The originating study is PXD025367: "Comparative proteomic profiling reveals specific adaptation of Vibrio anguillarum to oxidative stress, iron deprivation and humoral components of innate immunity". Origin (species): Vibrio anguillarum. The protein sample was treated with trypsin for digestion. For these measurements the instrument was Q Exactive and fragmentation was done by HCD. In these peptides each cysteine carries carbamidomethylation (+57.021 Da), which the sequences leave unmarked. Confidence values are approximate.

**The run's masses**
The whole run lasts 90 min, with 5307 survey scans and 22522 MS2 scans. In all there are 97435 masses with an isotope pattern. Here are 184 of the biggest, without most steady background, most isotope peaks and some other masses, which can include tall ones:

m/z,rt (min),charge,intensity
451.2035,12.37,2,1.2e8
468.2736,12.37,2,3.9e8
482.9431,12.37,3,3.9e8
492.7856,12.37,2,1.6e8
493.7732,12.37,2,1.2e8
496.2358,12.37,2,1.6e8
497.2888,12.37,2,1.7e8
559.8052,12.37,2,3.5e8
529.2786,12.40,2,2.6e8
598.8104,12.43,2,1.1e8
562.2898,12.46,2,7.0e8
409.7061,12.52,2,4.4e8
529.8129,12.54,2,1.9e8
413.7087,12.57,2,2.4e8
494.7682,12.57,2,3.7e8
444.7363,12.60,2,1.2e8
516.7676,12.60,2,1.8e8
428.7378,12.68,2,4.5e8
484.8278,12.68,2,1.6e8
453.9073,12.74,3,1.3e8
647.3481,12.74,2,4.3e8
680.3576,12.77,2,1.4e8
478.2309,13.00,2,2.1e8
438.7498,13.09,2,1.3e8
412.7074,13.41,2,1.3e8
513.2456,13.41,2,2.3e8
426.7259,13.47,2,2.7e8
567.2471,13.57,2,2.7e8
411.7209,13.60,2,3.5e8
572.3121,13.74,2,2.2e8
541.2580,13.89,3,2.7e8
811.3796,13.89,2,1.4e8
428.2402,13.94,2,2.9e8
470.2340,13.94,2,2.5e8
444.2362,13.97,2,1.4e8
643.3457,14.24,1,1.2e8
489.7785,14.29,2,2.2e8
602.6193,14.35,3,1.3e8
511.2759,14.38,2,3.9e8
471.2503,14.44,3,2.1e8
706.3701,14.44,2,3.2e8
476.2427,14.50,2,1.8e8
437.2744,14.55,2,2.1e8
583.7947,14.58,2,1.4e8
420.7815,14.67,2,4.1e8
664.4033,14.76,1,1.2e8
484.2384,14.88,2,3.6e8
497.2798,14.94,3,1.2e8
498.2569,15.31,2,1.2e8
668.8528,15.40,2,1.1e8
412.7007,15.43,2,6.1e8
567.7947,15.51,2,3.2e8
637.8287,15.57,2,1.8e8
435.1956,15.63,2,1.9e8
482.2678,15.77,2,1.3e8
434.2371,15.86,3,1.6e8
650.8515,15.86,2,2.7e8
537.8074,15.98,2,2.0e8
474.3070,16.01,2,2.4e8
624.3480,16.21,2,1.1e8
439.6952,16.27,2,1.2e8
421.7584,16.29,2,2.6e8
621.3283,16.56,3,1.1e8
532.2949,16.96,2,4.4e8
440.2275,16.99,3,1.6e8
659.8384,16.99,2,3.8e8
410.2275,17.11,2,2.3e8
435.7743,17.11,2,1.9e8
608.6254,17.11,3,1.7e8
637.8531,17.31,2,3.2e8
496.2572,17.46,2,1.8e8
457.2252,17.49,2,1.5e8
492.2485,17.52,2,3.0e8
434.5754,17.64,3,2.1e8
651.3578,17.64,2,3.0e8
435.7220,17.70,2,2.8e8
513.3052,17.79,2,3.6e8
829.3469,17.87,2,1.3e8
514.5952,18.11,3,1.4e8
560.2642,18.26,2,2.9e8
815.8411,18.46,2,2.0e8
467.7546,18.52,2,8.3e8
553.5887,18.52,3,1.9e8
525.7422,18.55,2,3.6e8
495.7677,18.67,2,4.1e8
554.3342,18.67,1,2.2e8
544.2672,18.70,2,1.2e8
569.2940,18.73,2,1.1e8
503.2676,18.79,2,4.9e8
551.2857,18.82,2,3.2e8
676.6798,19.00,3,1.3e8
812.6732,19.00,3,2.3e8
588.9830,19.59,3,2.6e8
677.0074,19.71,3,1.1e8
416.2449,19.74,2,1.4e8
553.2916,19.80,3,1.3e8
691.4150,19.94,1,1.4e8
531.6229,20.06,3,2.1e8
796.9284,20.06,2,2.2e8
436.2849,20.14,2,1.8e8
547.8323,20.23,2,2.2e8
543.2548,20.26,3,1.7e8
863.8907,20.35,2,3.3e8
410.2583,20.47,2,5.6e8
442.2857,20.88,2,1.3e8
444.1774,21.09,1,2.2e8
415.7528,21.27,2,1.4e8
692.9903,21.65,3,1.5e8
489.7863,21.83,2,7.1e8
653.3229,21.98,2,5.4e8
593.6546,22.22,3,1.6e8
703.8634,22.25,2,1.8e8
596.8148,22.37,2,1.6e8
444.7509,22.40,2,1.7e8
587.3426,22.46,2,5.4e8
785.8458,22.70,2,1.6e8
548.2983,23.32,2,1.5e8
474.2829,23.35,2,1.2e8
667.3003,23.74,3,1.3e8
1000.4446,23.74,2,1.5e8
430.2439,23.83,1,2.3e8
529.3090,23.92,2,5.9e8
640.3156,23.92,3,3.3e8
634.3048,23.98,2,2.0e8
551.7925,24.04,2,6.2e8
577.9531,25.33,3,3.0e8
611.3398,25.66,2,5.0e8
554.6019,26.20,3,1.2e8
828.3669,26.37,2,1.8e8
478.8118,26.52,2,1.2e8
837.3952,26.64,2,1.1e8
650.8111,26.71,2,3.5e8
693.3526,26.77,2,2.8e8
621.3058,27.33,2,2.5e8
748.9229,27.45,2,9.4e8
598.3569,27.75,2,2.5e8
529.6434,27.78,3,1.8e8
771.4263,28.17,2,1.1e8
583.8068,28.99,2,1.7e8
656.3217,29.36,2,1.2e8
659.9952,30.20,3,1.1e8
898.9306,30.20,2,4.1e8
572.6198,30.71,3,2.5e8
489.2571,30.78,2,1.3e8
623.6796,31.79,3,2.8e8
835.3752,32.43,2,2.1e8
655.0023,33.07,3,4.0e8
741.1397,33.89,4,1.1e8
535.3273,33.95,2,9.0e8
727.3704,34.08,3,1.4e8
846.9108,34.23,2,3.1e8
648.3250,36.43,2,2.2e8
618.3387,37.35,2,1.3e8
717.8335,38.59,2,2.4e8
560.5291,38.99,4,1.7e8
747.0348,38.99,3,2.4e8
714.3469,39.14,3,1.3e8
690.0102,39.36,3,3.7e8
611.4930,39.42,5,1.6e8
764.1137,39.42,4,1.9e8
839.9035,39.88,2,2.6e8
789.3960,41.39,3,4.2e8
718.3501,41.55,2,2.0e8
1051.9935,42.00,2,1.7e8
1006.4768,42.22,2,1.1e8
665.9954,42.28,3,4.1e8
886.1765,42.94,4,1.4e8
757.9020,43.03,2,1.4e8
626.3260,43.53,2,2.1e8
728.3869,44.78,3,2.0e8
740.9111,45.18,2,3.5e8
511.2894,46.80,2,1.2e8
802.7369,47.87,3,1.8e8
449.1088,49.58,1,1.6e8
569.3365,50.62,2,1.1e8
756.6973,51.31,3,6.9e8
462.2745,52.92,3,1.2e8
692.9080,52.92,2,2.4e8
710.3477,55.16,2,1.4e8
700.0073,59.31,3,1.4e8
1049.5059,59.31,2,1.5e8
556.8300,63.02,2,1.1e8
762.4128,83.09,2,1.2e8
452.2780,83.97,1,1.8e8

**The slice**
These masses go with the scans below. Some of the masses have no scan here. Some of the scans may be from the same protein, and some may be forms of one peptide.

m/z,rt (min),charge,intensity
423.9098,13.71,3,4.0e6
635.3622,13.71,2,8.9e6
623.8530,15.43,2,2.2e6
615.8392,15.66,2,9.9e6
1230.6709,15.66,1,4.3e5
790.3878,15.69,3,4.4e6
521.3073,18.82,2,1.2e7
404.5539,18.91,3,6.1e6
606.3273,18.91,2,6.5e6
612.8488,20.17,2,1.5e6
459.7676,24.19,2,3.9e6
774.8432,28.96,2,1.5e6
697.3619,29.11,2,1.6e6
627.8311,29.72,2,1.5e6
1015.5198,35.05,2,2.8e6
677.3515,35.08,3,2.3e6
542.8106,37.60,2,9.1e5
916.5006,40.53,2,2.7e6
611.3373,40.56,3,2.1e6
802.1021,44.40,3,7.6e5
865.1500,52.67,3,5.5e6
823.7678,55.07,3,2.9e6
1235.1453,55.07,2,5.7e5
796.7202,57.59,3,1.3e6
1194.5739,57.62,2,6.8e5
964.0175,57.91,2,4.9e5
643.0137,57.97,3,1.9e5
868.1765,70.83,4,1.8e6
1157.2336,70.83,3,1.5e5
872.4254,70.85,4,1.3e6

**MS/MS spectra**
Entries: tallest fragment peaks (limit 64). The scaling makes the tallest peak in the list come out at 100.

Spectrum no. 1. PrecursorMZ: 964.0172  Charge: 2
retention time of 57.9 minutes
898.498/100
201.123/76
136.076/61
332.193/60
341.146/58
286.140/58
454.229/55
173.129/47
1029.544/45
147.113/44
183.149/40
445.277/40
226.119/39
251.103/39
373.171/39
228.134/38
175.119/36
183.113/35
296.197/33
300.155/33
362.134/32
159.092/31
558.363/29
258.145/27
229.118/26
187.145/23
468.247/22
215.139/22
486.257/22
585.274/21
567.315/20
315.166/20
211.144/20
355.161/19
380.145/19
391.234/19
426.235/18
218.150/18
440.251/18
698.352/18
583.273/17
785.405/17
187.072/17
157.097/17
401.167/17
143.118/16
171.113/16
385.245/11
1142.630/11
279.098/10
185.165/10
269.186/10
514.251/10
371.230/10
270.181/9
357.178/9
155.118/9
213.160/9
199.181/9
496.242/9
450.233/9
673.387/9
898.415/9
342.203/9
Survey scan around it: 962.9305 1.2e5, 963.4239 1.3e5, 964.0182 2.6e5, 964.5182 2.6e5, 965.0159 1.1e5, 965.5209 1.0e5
Interpreted peaks: 147.113 is y1; 173.129 is a2; 183.113 is b2-18; 201.123 is b2; 218.150 is y2; 258.145 is int SLG; 286.140 is int LGD; 296.197 is b3-18; 300.155 is int LDA; 315.166 is y3-17; 332.193 is y3; 341.146 is int PQD; 342.203 is int DLI; 357.178 is int QDL; 371.230 is b4; 373.171 is int SLGD; 401.167 is int GDLD; 445.277 is y4; 454.229 is int PQDL; 468.247 is b5-18; 486.257 is b5; 558.363 is y5; 567.315 is int PQDLI; 673.387 is y6; 785.405 is b8; 1142.630 is y10
Suggested sequence: LSLGDLDAIMPQDLINAK (99%)
Source protein: DNA-directed RNA polymerase subunit beta (rpoB, A0A1Q1L9C9)

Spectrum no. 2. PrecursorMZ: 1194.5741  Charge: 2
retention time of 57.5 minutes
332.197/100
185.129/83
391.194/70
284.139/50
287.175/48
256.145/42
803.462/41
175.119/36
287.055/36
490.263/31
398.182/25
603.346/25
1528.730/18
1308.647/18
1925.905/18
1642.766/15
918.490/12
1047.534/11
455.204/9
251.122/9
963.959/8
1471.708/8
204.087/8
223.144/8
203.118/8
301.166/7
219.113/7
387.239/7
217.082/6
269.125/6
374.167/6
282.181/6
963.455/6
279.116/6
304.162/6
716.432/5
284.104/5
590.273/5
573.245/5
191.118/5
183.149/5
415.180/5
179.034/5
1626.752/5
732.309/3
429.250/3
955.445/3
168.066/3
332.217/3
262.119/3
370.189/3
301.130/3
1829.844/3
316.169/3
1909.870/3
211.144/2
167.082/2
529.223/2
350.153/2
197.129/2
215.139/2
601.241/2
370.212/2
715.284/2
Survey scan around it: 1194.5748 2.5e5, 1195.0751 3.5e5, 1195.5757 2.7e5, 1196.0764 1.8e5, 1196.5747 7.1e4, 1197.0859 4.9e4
Interpreted peaks: 175.119 is y1; 185.129 is b2; 191.118 is int AF-28; 217.082 is int SE; 219.113 is int AF; 251.122 is int FM-28; 256.145 is int PW-28; 262.119 is int NF; 279.116 is int FM; 284.139 is int PW; 301.130 is int WN; 304.162 is y2; 332.197 is b3; 350.153 is int AFM; 374.167 is y3-17; 391.194 is y3; 398.182 is int PWN; 415.180 is int MPW; 455.204 is int PWNG; 490.263 is y4; 529.223 is int MPWN; 603.346 is y5; 716.432 is y6; 732.309 is int PWNGYN; 803.462 is y7; 918.490 is y8; 963.455 is y16^2+; 963.959 is y16^2+ 13C; 1047.534 is y9; 1308.647 is y11; 1471.708 is y12; 1528.730 is y13; 1642.766 is y14; 1925.905 is y16
Suggested sequence: IAFMPWNGYNFEDSILVSER (99%)
Source protein: DNA-directed RNA polymerase subunit beta (rpoB, A0A1Q1L9C9)

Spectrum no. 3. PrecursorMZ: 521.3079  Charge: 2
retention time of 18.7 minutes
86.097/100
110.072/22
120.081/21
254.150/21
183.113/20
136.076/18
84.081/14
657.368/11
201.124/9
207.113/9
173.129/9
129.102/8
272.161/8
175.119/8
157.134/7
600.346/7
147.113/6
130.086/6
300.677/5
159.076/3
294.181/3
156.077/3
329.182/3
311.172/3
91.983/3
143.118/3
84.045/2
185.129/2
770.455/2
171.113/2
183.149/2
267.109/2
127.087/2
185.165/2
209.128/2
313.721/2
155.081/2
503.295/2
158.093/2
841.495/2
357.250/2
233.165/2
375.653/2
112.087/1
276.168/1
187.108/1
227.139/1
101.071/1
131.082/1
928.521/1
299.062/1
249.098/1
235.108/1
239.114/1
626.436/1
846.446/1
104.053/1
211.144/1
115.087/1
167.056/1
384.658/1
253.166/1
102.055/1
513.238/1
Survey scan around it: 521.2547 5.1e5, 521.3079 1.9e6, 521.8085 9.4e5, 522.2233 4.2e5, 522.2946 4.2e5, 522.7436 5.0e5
Interpreted peaks: 86.097 is L/I immonium; 112.087 is R-17 immonium; 127.087 is int GP-28; 131.082 is int SA-28; 143.118 is int LG-28; 155.081 is int GP; 157.134 is int AL-28; 158.093 is y1-17; 159.076 is int SA; 171.113 is int LG; 173.129 is a2; 175.119 is y1; 183.113 is b2-18; 185.129 is int AL; 201.124 is b2; 254.150 is b3-18; 272.161 is b3; 276.168 is y2; 300.677 is y6^2+; 329.182 is int SALG; 503.295 is y5; 600.346 is y6; 657.368 is y7; 770.455 is y8; 841.495 is y9; 928.521 is y10
Suggested sequence: ISALGPGGLTR (99%)
Source protein: DNA-directed RNA polymerase subunit beta (rpoB, A0A1Q1L9C9)

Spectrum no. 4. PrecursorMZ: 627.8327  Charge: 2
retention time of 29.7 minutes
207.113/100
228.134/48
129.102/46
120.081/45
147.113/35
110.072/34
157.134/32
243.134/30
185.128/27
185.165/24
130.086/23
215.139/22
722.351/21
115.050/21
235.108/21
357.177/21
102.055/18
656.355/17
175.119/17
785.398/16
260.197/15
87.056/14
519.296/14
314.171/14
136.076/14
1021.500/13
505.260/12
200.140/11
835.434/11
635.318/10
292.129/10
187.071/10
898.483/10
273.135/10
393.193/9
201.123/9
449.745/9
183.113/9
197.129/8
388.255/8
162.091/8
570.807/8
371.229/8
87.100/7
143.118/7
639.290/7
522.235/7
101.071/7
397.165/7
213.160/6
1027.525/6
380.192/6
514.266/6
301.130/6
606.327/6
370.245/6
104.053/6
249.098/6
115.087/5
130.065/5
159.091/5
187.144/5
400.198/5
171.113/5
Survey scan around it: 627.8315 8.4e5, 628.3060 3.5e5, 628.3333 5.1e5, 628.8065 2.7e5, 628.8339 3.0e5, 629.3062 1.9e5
Interpreted peaks: 87.056 is a1; 101.071 is Q immonium; 102.055 is E immonium; 104.053 is M immonium; 110.072 is H immonium; 115.050 is b1; 129.102 is y1-18; 130.086 is y1-17; 147.113 is y1; 200.140 is a2; 228.134 is b2; 260.197 is y2; 357.177 is b3; 370.245 is y3-18; 371.229 is y3-17; 380.192 is int IEH; 388.255 is y3; 397.165 is int HMQ; 449.745 is y7^2+; 505.260 is y8-18^2+; 514.266 is y8^2+; 519.296 is y4; 570.807 is y9^2+; 656.355 is y5; 785.398 is y6; 898.483 is y7; 1027.525 is y8
Suggested sequence: (carb)-ALEIEHMQLK (90%)
Source protein: DNA-directed RNA polymerase subunit beta (rpoB, A0A1Q1L9C9)

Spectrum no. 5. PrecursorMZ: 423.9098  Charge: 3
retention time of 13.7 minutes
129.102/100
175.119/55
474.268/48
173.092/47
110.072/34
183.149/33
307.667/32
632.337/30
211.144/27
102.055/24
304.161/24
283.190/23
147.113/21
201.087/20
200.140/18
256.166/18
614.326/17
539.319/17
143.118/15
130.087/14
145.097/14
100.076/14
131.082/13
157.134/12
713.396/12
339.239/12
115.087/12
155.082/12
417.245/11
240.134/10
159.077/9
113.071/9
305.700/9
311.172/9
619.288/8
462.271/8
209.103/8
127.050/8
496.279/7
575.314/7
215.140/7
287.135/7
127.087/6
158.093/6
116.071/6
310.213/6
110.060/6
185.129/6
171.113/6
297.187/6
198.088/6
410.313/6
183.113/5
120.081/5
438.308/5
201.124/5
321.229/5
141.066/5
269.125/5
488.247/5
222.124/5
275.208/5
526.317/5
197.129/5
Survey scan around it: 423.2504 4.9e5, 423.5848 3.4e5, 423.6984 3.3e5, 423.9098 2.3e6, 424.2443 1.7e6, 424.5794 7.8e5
Interpreted peaks: 102.055 is E immonium; 158.093 is y1-17; 173.092 is a2; 175.119 is y1; 201.087 is b2; 287.135 is y2-17; 304.161 is y2; 307.667 is y6-18^2+; 310.213 is int PLV; 311.172 is b3-18; 339.239 is int KPL; 417.245 is y3; 438.308 is int KPLV; 462.271 is y9-18^2+; 474.268 is y4; 526.317 is y10-18^2+; 539.319 is b5; 575.314 is y5; 614.326 is y6-18; 632.337 is y6; 713.396 is y7-18
Suggested sequence: AEKPLVGTGIER (99%)
Source protein: DNA-directed RNA polymerase subunit beta (rpoB, A0A1Q1L9C9)

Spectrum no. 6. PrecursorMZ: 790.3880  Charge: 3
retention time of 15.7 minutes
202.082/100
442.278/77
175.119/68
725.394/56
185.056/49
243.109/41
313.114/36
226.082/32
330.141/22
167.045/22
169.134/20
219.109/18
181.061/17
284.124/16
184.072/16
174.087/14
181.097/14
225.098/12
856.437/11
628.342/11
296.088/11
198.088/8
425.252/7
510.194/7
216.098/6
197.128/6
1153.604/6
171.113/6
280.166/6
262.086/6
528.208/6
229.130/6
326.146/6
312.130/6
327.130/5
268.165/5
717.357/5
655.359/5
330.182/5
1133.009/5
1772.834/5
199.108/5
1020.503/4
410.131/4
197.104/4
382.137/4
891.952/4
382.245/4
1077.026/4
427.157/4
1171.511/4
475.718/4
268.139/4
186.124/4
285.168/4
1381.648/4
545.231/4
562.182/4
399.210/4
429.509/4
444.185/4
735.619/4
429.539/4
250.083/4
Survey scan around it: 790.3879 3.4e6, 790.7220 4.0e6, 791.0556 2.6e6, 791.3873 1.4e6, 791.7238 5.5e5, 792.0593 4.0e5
Interpreted peaks: 169.134 is int PV-28; 171.113 is int VA; 174.087 is a2; 175.119 is y1; 181.097 is int PT-18; 184.072 is b2-18; 185.056 is b2-17; 197.128 is int PV; 198.088 is int NT-18; 199.108 is int PT; 202.082 is b2; 216.098 is int NT; 229.130 is y2-17; 243.109 is int NQ; 262.086 is int TC; 268.165 is int PVA; 284.124 is int PGE; 285.168 is int QR; 312.130 is b3-18; 313.114 is b3-17; 330.141 is b3; 399.210 is int NQR; 425.252 is y4-17; 427.157 is b4-17; 442.278 is y4; 444.185 is b4; 528.208 is b5-17; 545.231 is b5; 628.342 is y6; 655.359 is y12^2+; 725.394 is y7; 856.437 is y8; 1020.503 is y18^2+; 1153.604 is y11
Suggested sequence: SNQNTCINQRPTVMPGEPVAR (99%)
Source protein: DNA-directed RNA polymerase subunit beta (rpoB, A0A1Q1L9C9)

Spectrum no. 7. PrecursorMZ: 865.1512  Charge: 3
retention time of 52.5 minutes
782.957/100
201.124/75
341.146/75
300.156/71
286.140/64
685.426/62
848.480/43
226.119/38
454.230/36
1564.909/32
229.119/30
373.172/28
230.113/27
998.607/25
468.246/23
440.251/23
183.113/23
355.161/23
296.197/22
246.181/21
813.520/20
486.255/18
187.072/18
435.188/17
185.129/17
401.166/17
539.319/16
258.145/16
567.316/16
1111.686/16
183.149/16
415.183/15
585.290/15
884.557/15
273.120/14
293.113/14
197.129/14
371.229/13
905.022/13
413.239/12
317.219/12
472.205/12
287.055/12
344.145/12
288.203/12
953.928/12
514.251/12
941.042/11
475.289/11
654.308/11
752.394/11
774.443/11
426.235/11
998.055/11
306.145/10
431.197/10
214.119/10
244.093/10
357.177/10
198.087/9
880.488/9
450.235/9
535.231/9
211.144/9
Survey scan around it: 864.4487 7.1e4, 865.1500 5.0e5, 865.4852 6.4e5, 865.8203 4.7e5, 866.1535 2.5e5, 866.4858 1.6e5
Against scan 1, this peptide measures about 666.41 Da heavier. Shared peaks include scan 1's b2, b4 and b5. Shifted by that mass: scan 1's y1 to 813.520 (y8 here), y2 to 884.557 (y9 here), y3 to 998.607 (y10 here), y4 to 1111.686 (y11 here).
Interpreted peaks: 183.113 is b2-18; 183.149 is int PI-28; 185.129 is int AI; 187.072 is int DA; 201.124 is b2; 211.144 is int PI; 226.119 is int PQ; 229.119 is int DL; 230.113 is int SAA; 244.093 is int QD; 246.181 is y2; 258.145 is int SLG; 286.140 is int LGD; 296.197 is b3-18; 300.156 is int LDA; 317.219 is y3; 341.146 is int PQD; 344.145 is int DLD; 357.177 is int QDL; 371.229 is b4; 373.172 is int SLGD; 401.166 is int GDLD; 413.239 is int LDAI; 415.183 is int DLDA; 431.197 is int DAIM; 440.251 is int PISAA; 454.230 is int PQDL; 468.246 is b5-18; 475.289 is y5; 486.255 is b5; 539.319 is int PISAAV; 567.316 is int PQDLI; 685.426 is y7; 774.443 is y15-17^2+; 782.957 is y15^2+; 813.520 is y8; 848.480 is y16^2+; 884.557 is y9; 905.022 is y17^2+; 998.055 is y19^2+; 998.607 is y10; 1111.686 is y11; 1564.909 is y15
Suggested sequence: LSLGDLDAIMPQDLINAKPISAAVK (99%)
Source protein: DNA-directed RNA polymerase subunit beta (rpoB, A0A1Q1L9C9)

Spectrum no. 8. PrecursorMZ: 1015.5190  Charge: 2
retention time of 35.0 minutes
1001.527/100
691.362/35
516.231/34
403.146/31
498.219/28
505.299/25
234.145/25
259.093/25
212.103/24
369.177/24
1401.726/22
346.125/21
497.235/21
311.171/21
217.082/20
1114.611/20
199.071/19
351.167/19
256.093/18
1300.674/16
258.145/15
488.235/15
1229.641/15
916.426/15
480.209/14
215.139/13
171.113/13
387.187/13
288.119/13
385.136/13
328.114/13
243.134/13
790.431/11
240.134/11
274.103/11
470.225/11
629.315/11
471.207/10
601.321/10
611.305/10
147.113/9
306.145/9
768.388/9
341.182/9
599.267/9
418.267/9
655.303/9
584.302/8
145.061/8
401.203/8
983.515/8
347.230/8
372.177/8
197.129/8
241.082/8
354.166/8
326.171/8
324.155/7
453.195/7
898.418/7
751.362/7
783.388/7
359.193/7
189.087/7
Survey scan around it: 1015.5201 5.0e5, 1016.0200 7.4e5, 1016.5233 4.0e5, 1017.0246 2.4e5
Interpreted peaks: 145.061 is int GS; 147.113 is y1; 171.113 is b2; 189.087 is int SE-28; 197.129 is int IT-18; 199.071 is int SE-18; 212.103 is int PN; 215.139 is int IT; 217.082 is int SE; 234.145 is y2; 240.134 is b3-18; 241.082 is int EE-18; 243.134 is int EI; 256.093 is int GSE-18; 258.145 is b3; 259.093 is int EE; 274.103 is int GSE; 288.119 is int TAD; 311.171 is int PNV; 326.171 is int DIP; 328.114 is int SEE-18; 346.125 is int SEE; 347.230 is y3; 354.166 is int EEI-18; 359.193 is a4; 369.177 is b4-18; 372.177 is int EEI; 387.187 is b4; 401.203 is int ITAD; 403.146 is int GSEE; 418.267 is y4; 488.235 is a5; 497.235 is int PNVGE; 498.219 is b5-18; 505.299 is y5; 516.231 is b5; 601.321 is a6; 611.305 is b6-18; 629.315 is b6; 691.362 is y7; 783.388 is b8-18; 790.431 is y8; 898.418 is b9-18; 916.426 is b9; 983.515 is y10-18; 1001.527 is y10; 1114.611 is y11; 1229.641 is y12; 1300.674 is y13; 1401.726 is y14
Suggested sequence: LGSEEITADIPNVGESALSK (99%)
Source protein: DNA-directed RNA polymerase subunit beta (rpoB, A0A1Q1L9C9)

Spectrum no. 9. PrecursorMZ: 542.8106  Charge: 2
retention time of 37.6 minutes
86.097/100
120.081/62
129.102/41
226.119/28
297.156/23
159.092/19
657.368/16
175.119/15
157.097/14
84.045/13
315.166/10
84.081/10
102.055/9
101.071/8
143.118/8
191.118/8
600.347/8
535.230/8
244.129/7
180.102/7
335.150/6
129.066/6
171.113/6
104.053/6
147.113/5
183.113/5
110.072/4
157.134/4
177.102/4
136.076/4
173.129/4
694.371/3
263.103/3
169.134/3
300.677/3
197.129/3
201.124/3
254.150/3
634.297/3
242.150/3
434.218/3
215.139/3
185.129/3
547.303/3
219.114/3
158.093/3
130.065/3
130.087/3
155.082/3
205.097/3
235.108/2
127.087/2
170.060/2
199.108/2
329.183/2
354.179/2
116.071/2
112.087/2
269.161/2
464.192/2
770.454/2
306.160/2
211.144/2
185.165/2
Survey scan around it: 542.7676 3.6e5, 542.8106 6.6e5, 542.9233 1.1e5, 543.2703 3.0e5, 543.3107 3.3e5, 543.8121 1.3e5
Against scan 3, this peptide measures about 43.01 Da heavier. Recurring here: that scan's y1, y6, y6^2+, y7 and y8. Shifted by that mass: that scan's b2 to 244.129, b3 to 315.166.
Interpreted peaks: 86.097 is L/I immonium; 112.087 is R-17 immonium; 127.087 is int GP-28; 129.102 is a1; 143.118 is int LG-28; 155.082 is int GP; 157.097 is b1; 157.134 is int AL-28; 158.093 is y1-17; 171.113 is int LG; 175.119 is y1; 185.129 is int AL; 197.129 is int LT-18; 215.139 is int LT; 226.119 is b2-18; 242.150 is int ALG; 244.129 is b2; 297.156 is b3-18; 300.677 is y6^2+; 315.166 is b3; 329.183 is int SALG; 600.347 is y6; 657.368 is y7; 770.454 is y8
Suggested sequence: (carb)-ISALGPGGLTR (90%)
Source protein: DNA-directed RNA polymerase subunit beta (rpoB, A0A1Q1L9C9)

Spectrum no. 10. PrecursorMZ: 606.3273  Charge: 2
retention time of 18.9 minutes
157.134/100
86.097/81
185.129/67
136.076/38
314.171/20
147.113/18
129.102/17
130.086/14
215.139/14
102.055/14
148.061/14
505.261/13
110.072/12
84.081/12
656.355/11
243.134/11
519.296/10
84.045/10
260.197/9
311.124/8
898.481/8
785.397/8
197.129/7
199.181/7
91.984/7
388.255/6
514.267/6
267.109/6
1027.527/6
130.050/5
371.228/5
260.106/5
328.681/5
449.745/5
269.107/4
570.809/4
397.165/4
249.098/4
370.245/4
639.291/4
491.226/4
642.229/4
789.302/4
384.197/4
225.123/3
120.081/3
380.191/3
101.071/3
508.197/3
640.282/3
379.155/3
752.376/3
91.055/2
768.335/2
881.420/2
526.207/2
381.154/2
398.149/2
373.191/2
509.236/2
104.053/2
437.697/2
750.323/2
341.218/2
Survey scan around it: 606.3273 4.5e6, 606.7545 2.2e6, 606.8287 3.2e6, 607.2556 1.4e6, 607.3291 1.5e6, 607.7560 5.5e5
Relative to scan 4, the neutral mass is about 43.01 Da lighter. Recurring here: scan 4's y4, y5, y6, y7, y7^2+, y8, y8^2+ and y9^2+. Moved by the same mass: that scan's b2 to 185.129, b3 to 314.171.
Interpreted peaks: 84.045 is E-18 immonium; 84.081 is K-17 immonium; 86.097 is L/I immonium; 101.071 is Q immonium; 102.055 is E immonium; 104.053 is M immonium; 110.072 is H immonium; 129.102 is y1-18; 130.086 is y1-17; 147.113 is y1; 157.134 is a2; 185.129 is b2; 215.139 is int LE-28; 225.123 is int LE-18; 243.134 is int LE; 249.098 is int EH-18; 260.106 is int MQ; 260.197 is y2; 267.109 is int EH; 269.107 is int HM; 314.171 is b3; 328.681 is y5^2+; 370.245 is y3-18; 371.228 is y3-17; 373.191 is int MQL; 380.191 is int IEH; 384.197 is y6-18^2+; 388.255 is y3; 397.165 is int HMQ; 398.149 is int EHM; 449.745 is y7^2+; 505.261 is y8-18^2+; 509.236 is int EIEH; 514.267 is y8^2+; 519.296 is y4; 526.207 is int EHMQ; 570.809 is y9^2+; 656.355 is y5; 785.397 is y6; 898.481 is y7; 1027.527 is y8
Suggested sequence: ALEIEHMQLK (99%)
Source protein: DNA-directed RNA polymerase subunit beta (rpoB, A0A1Q1L9C9)

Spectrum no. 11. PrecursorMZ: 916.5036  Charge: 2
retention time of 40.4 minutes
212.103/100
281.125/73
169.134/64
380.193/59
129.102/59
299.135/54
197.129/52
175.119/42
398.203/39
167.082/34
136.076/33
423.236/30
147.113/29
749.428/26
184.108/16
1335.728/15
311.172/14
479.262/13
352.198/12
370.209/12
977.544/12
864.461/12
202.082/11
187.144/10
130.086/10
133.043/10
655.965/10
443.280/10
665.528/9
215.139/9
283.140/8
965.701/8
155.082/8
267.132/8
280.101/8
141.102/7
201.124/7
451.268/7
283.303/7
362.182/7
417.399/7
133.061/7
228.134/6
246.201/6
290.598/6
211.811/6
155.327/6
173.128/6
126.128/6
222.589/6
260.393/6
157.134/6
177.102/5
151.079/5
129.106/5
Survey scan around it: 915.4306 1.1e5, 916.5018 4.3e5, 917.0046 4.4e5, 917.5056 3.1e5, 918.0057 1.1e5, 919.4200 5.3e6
Interpreted peaks: 169.134 is a2; 175.119 is y1; 197.129 is b2; 281.125 is int PNS-18; 299.135 is int PNS; 311.172 is b3; 370.209 is a4; 380.193 is b4-18; 398.203 is b4; 423.236 is y3; 479.262 is b5-18; 749.428 is y6; 864.461 is y7; 977.544 is y8; 1335.728 is y12
Suggested sequence: VPNSVSGTIIDVQVFTR (99%)
Source protein: DNA-directed RNA polymerase subunit beta (rpoB, A0A1Q1L9C9)

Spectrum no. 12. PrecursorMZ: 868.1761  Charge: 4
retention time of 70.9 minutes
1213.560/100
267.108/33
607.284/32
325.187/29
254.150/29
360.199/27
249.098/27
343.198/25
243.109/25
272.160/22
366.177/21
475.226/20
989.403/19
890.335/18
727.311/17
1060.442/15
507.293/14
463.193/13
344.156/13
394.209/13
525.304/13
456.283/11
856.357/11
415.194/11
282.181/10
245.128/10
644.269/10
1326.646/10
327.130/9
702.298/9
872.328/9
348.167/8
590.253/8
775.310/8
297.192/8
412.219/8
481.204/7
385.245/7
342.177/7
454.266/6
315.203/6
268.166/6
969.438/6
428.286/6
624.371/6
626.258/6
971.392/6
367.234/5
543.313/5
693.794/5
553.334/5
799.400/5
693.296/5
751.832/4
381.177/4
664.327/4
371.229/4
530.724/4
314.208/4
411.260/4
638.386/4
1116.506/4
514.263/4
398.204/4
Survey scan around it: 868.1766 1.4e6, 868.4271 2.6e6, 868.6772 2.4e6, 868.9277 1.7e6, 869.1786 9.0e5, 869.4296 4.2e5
Interpreted peaks: 243.109 is y6^3+; 245.128 is int PF; 249.098 is b2-18; 254.150 is int VAT-18; 267.108 is b2; 272.160 is int VAT; 314.208 is int SLI; 342.177 is int NQV; 343.198 is int SIAA; 344.156 is int TNQ; 348.167 is b3-18; 360.199 is y3; 366.177 is b3; 371.229 is int VSIA; 385.245 is int ASLI; 411.260 is int SLIP; 415.194 is int ATNQ; 463.193 is b4-18; 475.226 is y4; 481.204 is b4; 530.724 is b9^2+; 590.253 is y5; 607.284 is y10^2+; 626.258 is b5-18; 644.269 is b5; 693.296 is b12-18^2+; 693.794 is b12-18^2+ 13C; 702.298 is b12^2+; 727.311 is y6; 751.832 is b13^2+; 775.310 is b6; 799.400 is y14^2+; 856.357 is y7; 872.328 is b7-18; 890.335 is b7; 969.438 is y8; 971.392 is b8-18; 989.403 is b8; 1060.442 is b9; 1116.506 is y9; 1213.560 is y10; 1326.646 is y11
Suggested sequence: EHVDYMDVATNQVVSIAASLIPFLEHDDANR (99%)
Source protein: DNA-directed RNA polymerase subunit beta (rpoB, A0A1Q1L9C9)

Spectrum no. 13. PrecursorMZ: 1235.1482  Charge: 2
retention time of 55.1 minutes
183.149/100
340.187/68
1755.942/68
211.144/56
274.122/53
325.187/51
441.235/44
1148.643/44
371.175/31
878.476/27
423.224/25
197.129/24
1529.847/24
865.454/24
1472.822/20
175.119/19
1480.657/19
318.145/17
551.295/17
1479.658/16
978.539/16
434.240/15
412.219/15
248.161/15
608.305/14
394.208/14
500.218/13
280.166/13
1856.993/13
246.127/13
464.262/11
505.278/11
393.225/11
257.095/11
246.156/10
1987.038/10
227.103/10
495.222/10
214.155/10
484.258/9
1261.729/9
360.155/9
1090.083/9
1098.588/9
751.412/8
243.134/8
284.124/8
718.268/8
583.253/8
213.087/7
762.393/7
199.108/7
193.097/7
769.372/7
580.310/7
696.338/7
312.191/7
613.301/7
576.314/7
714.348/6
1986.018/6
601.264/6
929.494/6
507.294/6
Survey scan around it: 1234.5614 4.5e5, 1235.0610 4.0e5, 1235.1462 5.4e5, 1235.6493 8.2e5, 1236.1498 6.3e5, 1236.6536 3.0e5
Interpreted peaks: 175.119 is y1; 183.149 is int PI-28; 199.108 is int TP; 211.144 is int PI; 227.103 is int PE; 243.134 is int IE; 246.127 is a2; 246.156 is y2; 274.122 is b2; 284.124 is int PEG; 325.187 is int PNI; 340.187 is int PIE; 371.175 is b3; 393.225 is y3; 441.235 is int PIET; 464.262 is y4; 484.258 is b4; 495.222 is int PEGPN; 500.218 is int CPIE; 551.295 is y5; 608.305 is int PEGPNI; 613.301 is b5; 696.338 is b6-18; 714.348 is b6; 751.412 is y7; 865.454 is y8; 878.476 is y17^2+; 978.539 is y9; 1090.083 is y21-17^2+; 1098.588 is y21^2+; 1148.643 is y11; 1261.729 is y12; 1472.822 is y14; 1529.847 is y15; 1755.942 is y17; 1856.993 is y18; 1986.018 is y19; 1987.038 is y19 13C
Suggested sequence: LCPIETPEGPNIGLINSLSAFAR (99%)
Source protein: DNA-directed RNA polymerase subunit beta (rpoB, A0A1Q1L9C9)
Looks chimeric with: GYPVQSIEDPFDQDDWAAWTK, 2+, precursor 1234.56. Ions: 248.161 is y2; 318.145 is b3; 434.240 is y3; 505.278 is y4; 576.314 is y5; 762.393 is y6; 1479.658 is y12

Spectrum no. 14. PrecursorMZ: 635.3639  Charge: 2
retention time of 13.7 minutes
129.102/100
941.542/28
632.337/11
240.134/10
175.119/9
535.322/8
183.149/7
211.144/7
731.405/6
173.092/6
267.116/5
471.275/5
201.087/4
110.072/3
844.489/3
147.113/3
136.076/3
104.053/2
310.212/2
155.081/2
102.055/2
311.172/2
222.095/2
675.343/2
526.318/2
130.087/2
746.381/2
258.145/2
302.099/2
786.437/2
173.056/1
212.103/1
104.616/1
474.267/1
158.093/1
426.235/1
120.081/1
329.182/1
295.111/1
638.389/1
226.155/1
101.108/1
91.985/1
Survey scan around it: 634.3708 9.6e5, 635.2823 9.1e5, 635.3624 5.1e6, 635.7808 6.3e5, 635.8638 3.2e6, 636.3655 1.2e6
The same neutral mass as scan 5, in a different charge state and at about the same time. Recurring here: that scan's b2, y1, y4 and y6.
Interpreted peaks: 101.108 is K immonium; 102.055 is E immonium; 158.093 is y1-17; 173.092 is a2; 175.119 is y1; 201.087 is b2; 240.134 is int VGT-18; 258.145 is int VGT; 310.212 is int PLV; 311.172 is b3-18; 329.182 is b3; 426.235 is b4; 471.275 is y9^2+; 474.267 is y4; 526.318 is y10-18^2+; 535.322 is y10^2+; 632.337 is y6; 638.389 is b6; 731.405 is y7; 844.489 is y8; 941.542 is y9
Suggested sequence: AEKPLVGTGIER (99%)
Source protein: DNA-directed RNA polymerase subunit beta (rpoB, A0A1Q1L9C9)

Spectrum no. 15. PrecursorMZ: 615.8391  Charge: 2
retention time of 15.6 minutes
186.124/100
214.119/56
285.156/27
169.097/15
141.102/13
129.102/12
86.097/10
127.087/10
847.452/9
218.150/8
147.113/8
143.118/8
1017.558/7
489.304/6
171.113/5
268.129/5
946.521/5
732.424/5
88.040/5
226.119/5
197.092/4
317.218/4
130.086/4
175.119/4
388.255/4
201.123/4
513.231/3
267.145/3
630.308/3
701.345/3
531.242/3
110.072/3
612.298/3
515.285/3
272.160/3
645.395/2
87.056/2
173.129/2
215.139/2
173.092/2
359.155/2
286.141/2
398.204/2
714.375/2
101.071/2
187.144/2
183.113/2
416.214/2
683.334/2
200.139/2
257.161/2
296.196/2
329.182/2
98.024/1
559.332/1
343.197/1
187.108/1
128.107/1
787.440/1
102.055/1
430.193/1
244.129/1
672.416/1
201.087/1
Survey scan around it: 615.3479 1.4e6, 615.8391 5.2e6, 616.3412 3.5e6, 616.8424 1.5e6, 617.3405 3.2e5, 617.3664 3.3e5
Interpreted peaks: 87.056 is a1; 88.040 is D immonium; 129.102 is y1-18; 130.086 is y1-17; 143.118 is int VA-28; 147.113 is y1; 171.113 is int VA; 173.092 is int TA; 186.124 is a2; 197.092 is b2-17; 200.139 is y2-18; 201.123 is y2-17; 214.119 is b2; 218.150 is y2; 226.119 is int SGV-18; 244.129 is int SGV; 257.161 is a3; 267.145 is b3-18; 268.129 is b3-17; 272.160 is int VTA; 285.156 is b3; 286.141 is int AVD; 317.218 is y3; 329.182 is int GVTA; 343.197 is int TAVA; 359.155 is int VDSG; 388.255 is y4; 489.304 is y5; 645.395 is y7; 732.424 is y8; 847.452 is y9; 946.521 is y10; 1017.558 is y11
Suggested sequence: NVAVDSGVTAVAK (99%)
Source protein: DNA-directed RNA polymerase subunit beta (rpoB, A0A1Q1L9C9)

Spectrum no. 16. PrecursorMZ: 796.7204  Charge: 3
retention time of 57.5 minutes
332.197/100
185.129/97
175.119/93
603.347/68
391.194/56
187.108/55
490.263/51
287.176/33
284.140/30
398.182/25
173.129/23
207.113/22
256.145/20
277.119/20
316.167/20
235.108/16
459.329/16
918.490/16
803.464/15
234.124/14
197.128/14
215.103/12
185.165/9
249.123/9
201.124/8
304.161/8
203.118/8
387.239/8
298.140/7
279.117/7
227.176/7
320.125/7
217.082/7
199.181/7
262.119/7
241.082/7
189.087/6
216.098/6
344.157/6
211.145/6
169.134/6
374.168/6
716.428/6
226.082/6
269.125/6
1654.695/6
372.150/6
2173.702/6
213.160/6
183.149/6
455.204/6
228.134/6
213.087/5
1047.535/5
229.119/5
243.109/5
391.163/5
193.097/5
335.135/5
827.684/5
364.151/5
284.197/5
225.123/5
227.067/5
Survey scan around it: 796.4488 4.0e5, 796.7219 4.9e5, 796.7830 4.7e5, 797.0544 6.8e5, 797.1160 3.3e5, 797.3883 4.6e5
The same neutral mass as scan 2, in a different charge state and at about the same time. Shared peaks include scan 2's y2, y3, y4, y5, y6, y7, y8 and y9.
Interpreted peaks: 173.129 is int SI-28; 175.119 is y1; 185.129 is b2; 185.165 is int LV-28; 187.108 is int VS; 189.087 is int SE-28; 199.181 is int IL-28; 201.124 is int SI; 213.160 is int LV; 217.082 is int SE; 227.176 is int IL; 234.124 is int NF-28; 249.123 is int FE-28; 256.145 is int PW-28; 262.119 is int NF; 277.119 is int FE; 279.117 is int FM; 284.140 is int PW; 304.161 is y2; 332.197 is b3; 335.135 is int NGY; 374.168 is y3-17; 391.163 is int NFE; 391.194 is y3; 398.182 is int PWN; 455.204 is int PWNG; 490.263 is y4; 603.347 is y5; 716.428 is y6; 803.464 is y7; 918.490 is y8; 1047.535 is y9; 1654.695 is b14-18
Suggested sequence: IAFMPWNGYNFEDSILVSER (99%)
Source protein: DNA-directed RNA polymerase subunit beta (rpoB, A0A1Q1L9C9)

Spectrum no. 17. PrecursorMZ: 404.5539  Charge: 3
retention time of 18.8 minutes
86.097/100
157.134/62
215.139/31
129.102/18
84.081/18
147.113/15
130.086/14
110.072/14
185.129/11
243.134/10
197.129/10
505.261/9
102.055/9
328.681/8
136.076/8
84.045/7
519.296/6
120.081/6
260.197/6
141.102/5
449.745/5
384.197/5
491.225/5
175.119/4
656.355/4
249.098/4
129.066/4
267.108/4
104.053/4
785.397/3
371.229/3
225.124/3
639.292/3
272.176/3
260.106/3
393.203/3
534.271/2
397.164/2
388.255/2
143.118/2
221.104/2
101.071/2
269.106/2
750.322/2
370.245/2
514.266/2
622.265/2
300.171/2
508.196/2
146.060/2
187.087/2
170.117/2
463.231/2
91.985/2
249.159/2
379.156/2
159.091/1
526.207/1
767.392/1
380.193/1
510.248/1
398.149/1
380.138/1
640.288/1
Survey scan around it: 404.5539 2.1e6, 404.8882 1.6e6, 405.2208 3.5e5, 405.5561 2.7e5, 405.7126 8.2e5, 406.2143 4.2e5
The same neutral mass as scan 10, at another charge and at about the same time. Shared peaks include that scan's y2, y3, y4, y5, y5^2+, y6, y7^2+ and y8^2+.
Interpreted peaks: 84.045 is E-18 immonium; 84.081 is K-17 immonium; 86.097 is L/I immonium; 101.071 is Q immonium; 102.055 is E immonium; 104.053 is M immonium; 110.072 is H immonium; 129.102 is y1-18; 130.086 is y1-17; 147.113 is y1; 157.134 is a2; 185.129 is b2; 215.139 is int LE-28; 225.124 is int LE-18; 243.134 is int LE; 249.098 is int EH-18; 260.106 is int MQ; 260.197 is y2; 267.108 is int EH; 269.106 is int HM; 328.681 is y5^2+; 370.245 is y3-18; 371.229 is y3-17; 380.138 is int EHM-18; 380.193 is int IEH; 384.197 is y6-18^2+; 388.255 is y3; 393.203 is y6^2+; 397.164 is int HMQ; 398.149 is int EHM; 449.745 is y7^2+; 505.261 is y8-18^2+; 510.248 is int HMQL; 514.266 is y8^2+; 519.296 is y4; 526.207 is int EHMQ; 656.355 is y5; 767.392 is y6-18; 785.397 is y6
Suggested sequence: ALEIEHMQLK (99%)
Source protein: DNA-directed RNA polymerase subunit beta (rpoB, A0A1Q1L9C9)

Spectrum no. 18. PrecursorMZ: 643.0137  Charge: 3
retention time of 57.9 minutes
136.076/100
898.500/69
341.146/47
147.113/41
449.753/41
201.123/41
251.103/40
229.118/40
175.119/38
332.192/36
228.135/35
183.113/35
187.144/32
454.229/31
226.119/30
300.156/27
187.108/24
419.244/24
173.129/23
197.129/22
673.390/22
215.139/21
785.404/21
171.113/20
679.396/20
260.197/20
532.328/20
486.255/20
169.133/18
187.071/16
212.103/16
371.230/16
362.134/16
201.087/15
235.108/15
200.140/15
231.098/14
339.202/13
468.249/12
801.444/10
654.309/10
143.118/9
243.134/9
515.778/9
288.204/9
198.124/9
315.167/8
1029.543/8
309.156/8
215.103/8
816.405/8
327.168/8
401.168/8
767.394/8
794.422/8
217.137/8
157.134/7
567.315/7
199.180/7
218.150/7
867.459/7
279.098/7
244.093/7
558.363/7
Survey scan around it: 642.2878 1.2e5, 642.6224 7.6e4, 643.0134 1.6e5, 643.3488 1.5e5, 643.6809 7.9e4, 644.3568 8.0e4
The same neutral mass as scan 1, in a different charge state and at about the same time. Recurring here: scan 1's b4, b5, b8, y1, y2, y3, y5 and y6.
Interpreted peaks: 147.113 is y1; 173.129 is a2; 183.113 is b2-18; 200.140 is y2-18; 201.123 is b2; 218.150 is y2; 300.156 is int LDA; 315.167 is y3-17; 332.192 is y3; 341.146 is int PQD; 371.230 is b4; 401.168 is int GDLD; 449.753 is y8^2+; 454.229 is int PQDL; 468.249 is b5-18; 486.255 is b5; 558.363 is y5; 567.315 is int PQDLI; 673.390 is y6; 767.394 is b8-18; 785.404 is b8; 801.444 is y7
Suggested sequence: LSLGDLDAIMPQDLINAK (99%)
Source protein: DNA-directed RNA polymerase subunit beta (rpoB, A0A1Q1L9C9)

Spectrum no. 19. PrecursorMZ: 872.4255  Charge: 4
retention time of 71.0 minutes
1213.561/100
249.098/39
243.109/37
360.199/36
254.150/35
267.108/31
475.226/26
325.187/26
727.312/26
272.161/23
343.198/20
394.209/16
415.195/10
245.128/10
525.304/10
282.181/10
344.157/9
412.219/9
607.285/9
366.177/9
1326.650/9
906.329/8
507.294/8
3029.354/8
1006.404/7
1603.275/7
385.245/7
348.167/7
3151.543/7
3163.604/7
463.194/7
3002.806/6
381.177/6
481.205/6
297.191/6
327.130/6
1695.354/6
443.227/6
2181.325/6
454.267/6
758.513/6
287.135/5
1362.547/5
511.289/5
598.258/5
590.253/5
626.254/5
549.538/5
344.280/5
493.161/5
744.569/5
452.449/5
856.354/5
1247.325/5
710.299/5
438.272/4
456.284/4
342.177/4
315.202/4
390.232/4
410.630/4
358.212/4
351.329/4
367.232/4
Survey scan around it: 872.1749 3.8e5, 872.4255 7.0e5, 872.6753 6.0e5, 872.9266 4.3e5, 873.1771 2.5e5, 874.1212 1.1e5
Interpreted peaks: 243.109 is y6^3+; 245.128 is int PF; 249.098 is b2-18; 254.150 is int VAT-18; 267.108 is b2; 272.161 is int VAT; 287.135 is int ATN; 342.177 is int NQV; 343.198 is int SIAA; 344.157 is int TNQ; 348.167 is b3-18; 358.212 is int IPF; 360.199 is y3; 366.177 is b3; 385.245 is int ASLI; 415.195 is int ATNQ; 443.227 is int TNQV; 463.194 is b4-18; 475.226 is y4; 481.205 is b4; 590.253 is y5; 607.285 is y10^2+; 626.254 is b5-18; 710.299 is b12^2+; 727.312 is y6; 856.354 is y7; 906.329 is b7; 1213.561 is y10; 1326.650 is y11
Suggested sequence: EHVDYM(ox)DVATNQVVSIAASLIPFLEHDDANR via the M+1 peak (90%)
Source protein: DNA-directed RNA polymerase subunit beta (rpoB, A0A1Q1L9C9)

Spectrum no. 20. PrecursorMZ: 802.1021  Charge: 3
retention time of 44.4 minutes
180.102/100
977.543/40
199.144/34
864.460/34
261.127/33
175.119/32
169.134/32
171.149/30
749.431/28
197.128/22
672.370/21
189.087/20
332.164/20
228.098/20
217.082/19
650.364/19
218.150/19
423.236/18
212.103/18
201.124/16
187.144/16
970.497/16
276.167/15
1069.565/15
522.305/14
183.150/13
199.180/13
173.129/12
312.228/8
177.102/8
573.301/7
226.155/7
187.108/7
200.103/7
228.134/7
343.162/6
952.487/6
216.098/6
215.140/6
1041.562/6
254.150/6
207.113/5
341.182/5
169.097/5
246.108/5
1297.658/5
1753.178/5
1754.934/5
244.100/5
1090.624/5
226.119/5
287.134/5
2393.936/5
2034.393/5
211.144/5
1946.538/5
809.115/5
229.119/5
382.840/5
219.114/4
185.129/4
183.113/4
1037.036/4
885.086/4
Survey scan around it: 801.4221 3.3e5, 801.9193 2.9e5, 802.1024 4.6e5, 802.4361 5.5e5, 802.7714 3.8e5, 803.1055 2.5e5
Relative to scan 11, this peptide measures about 572.29 Da heavier. The peaks in common include scan 11's y1, y3, y6, y7 and y8. Shifted by that mass: that scan's b4 to 970.497 (b9 here).
Interpreted peaks: 175.119 is y1; 189.087 is a2; 217.082 is b2; 228.098 is int SGT-18; 246.108 is int SGT; 276.167 is y2; 343.162 is int DVQ; 423.236 is y3; 522.305 is y4; 573.301 is b5; 650.364 is y5; 672.370 is b6; 749.431 is y6; 864.460 is y7; 952.487 is b9-18; 970.497 is b9; 977.543 is y8; 1069.565 is b10; 1090.624 is y9; 1754.934 is b17
Suggested sequence: DTSLRVPNSVSGTIIDVQVFTR (99%)
Source protein: DNA-directed RNA polymerase subunit beta (rpoB, A0A1Q1L9C9)

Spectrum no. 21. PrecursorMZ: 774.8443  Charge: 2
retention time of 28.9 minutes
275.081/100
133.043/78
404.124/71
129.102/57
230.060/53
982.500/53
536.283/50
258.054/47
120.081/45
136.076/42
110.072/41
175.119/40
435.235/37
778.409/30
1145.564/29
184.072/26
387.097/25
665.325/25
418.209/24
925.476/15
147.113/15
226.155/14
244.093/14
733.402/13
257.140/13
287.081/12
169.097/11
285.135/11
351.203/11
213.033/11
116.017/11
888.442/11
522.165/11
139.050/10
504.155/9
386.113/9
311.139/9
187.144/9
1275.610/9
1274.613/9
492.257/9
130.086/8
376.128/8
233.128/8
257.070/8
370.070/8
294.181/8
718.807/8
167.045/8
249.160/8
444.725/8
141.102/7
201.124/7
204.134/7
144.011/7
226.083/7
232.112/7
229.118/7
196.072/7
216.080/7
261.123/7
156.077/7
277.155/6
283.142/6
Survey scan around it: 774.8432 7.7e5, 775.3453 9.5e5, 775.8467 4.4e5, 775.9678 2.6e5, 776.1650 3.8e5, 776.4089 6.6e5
Interpreted peaks: 120.081 is F immonium; 133.043 is a1; 136.076 is Y immonium; 175.119 is y1; 226.083 is int NE-18; 233.128 is int PY-28; 244.093 is int NE; 257.070 is b2-18; 258.054 is b2-17; 261.123 is int PY; 275.081 is b2; 376.128 is a3; 386.113 is b3-18; 387.097 is b3-17; 404.124 is b3; 418.209 is y3-17; 435.235 is y3; 536.283 is y4; 665.325 is y5; 778.409 is y6; 925.476 is y7; 982.500 is y8; 1145.564 is y9; 1274.613 is y10; 1275.610 is y10 13C
Suggested sequence: CNEYGFLETPYR (99%)
Source protein: DNA-directed RNA polymerase subunit beta (rpoB, A0A1Q1L9C9)

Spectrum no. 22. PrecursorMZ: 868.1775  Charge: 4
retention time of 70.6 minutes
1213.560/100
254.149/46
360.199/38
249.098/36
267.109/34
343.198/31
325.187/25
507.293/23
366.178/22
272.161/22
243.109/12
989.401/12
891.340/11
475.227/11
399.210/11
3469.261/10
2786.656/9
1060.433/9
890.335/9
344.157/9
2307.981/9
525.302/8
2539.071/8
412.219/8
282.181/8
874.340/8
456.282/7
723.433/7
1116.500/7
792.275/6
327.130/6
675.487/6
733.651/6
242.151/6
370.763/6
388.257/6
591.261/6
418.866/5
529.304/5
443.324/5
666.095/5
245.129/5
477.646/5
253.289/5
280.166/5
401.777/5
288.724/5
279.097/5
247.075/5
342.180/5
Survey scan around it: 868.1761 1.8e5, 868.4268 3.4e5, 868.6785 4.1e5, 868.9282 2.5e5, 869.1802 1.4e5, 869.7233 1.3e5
The same precursor as scan 12 and at about the same time. Shared peaks include that scan's b7, b8, b9, y3, y4, y6^3+, y9 and y10.
Interpreted peaks: 243.109 is y6^3+; 245.129 is int PF; 247.075 is int MD; 249.098 is b2-18; 254.149 is int VAT-18; 267.109 is b2; 272.161 is int VAT; 279.097 is int DY; 343.198 is int SIAA; 344.157 is int TNQ; 360.199 is y3; 366.178 is b3; 475.227 is y4; 890.335 is b7; 989.401 is b8; 1060.433 is b9; 1116.500 is y9; 1213.560 is y10
Suggested sequence: EHVDYMDVATNQVVSIAASLIPFLEHDDANR (90%)
Source protein: DNA-directed RNA polymerase subunit beta (rpoB, A0A1Q1L9C9)

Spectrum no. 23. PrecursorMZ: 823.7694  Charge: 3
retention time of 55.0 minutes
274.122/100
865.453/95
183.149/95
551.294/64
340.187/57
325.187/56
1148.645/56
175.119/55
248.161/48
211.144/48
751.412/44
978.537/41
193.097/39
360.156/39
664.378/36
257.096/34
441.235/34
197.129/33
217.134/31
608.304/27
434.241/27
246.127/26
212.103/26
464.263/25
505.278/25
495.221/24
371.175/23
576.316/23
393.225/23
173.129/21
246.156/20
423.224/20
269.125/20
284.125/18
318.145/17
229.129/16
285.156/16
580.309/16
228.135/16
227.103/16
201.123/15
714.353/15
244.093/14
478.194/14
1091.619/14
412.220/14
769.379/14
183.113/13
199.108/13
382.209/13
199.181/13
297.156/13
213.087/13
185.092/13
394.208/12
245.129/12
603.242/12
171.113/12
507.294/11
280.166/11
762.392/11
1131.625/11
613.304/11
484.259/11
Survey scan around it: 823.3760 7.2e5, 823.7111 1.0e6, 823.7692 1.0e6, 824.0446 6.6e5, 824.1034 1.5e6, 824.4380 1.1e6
Same neutral mass as scan 13, at another charge and at about the same time. Shared peaks include scan 13's y2, y3, y4, y5, y7, y8, y9 and y11.
Interpreted peaks: 175.119 is y1; 229.129 is y2-17; 246.127 is a2; 246.156 is y2; 269.125 is int GPN; 274.122 is b2; 284.125 is int PEG; 285.156 is int NIG; 325.187 is int PNI; 340.187 is int PIE; 371.175 is b3; 382.209 is int GPNI; 393.225 is y3; 441.235 is int PIET; 464.263 is y4; 484.259 is b4; 495.221 is int PEGPN; 551.294 is y5; 608.304 is int PEGPNI; 613.304 is b5; 664.378 is y6; 714.353 is b6; 751.412 is y7; 865.453 is y8; 978.537 is y9; 1091.619 is y10; 1131.625 is y11-17; 1148.645 is y11
Suggested sequence: LCPIETPEGPNIGLINSLSAFAR (99%)
Source protein: DNA-directed RNA polymerase subunit beta (rpoB, A0A1Q1L9C9)
Looks chimeric with: GYPVQSIEDPFDQDDWAAWTK, 3+, precursor 823.38. Ions: 248.161 is y2; 318.145 is b3; 434.241 is y3; 505.278 is y4; 576.316 is y5; 762.392 is y6

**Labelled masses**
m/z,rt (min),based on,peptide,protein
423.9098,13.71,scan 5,AEKPLVGTGIER,rpoB
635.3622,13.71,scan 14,AEKPLVGTGIER,rpoB
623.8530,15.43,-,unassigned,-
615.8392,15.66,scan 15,NVAVDSGVTAVAK,rpoB
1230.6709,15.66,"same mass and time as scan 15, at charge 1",NVAVDSGVTAVAK,rpoB
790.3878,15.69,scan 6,SNQNTCINQRPTVMPGEPVAR,rpoB
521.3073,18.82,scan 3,ISALGPGGLTR,rpoB
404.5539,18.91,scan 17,ALEIEHMQLK,rpoB
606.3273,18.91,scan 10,ALEIEHMQLK,rpoB
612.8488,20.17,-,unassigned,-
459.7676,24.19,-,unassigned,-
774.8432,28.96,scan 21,CNEYGFLETPYR,rpoB
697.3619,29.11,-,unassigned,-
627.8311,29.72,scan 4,(carb)-ALEIEHMQLK,rpoB
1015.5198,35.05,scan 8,LGSEEITADIPNVGESALSK,rpoB
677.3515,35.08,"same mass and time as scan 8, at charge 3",LGSEEITADIPNVGESALSK,rpoB
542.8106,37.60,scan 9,(carb)-ISALGPGGLTR,rpoB
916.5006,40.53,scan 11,VPNSVSGTIIDVQVFTR,rpoB
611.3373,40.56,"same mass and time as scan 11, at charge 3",VPNSVSGTIIDVQVFTR,rpoB
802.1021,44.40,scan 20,DTSLRVPNSVSGTIIDVQVFTR,rpoB
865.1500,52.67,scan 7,LSLGDLDAIMPQDLINAKPISAAVK,rpoB
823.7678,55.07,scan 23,LCPIETPEGPNIGLINSLSAFAR,rpoB
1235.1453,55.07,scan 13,LCPIETPEGPNIGLINSLSAFAR,rpoB
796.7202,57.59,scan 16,IAFMPWNGYNFEDSILVSER,rpoB
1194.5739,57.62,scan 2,IAFMPWNGYNFEDSILVSER,rpoB
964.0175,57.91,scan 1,LSLGDLDAIMPQDLINAK,rpoB
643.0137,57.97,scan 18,LSLGDLDAIMPQDLINAK,rpoB
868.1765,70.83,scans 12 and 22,EHVDYMDVATNQVVSIAASLIPFLEHDDANR,rpoB
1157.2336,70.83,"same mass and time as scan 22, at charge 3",EHVDYMDVATNQVVSIAASLIPFLEHDDANR,rpoB
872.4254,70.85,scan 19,EHVDYM(ox)DVATNQVVSIAASLIPFLEHDDANR via the M+1 peak,rpoB

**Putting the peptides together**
- Scans 1, 2, 3, 4, 5, 6, 7, 8, 9, 10, 11, 12, 13, 14, 15, 16, 17, 18, 19, 20, 21, 22 and 23: 14 peptides of DNA-directed RNA polymerase subunit beta (rpoB, A0A1Q1L9C9). These scans cover residues 479-503, 530-540, 558-592, 648-678, 695-719, 759-779, 802-821, 845-864, 915-936 and 945-954 of its 1342 residues.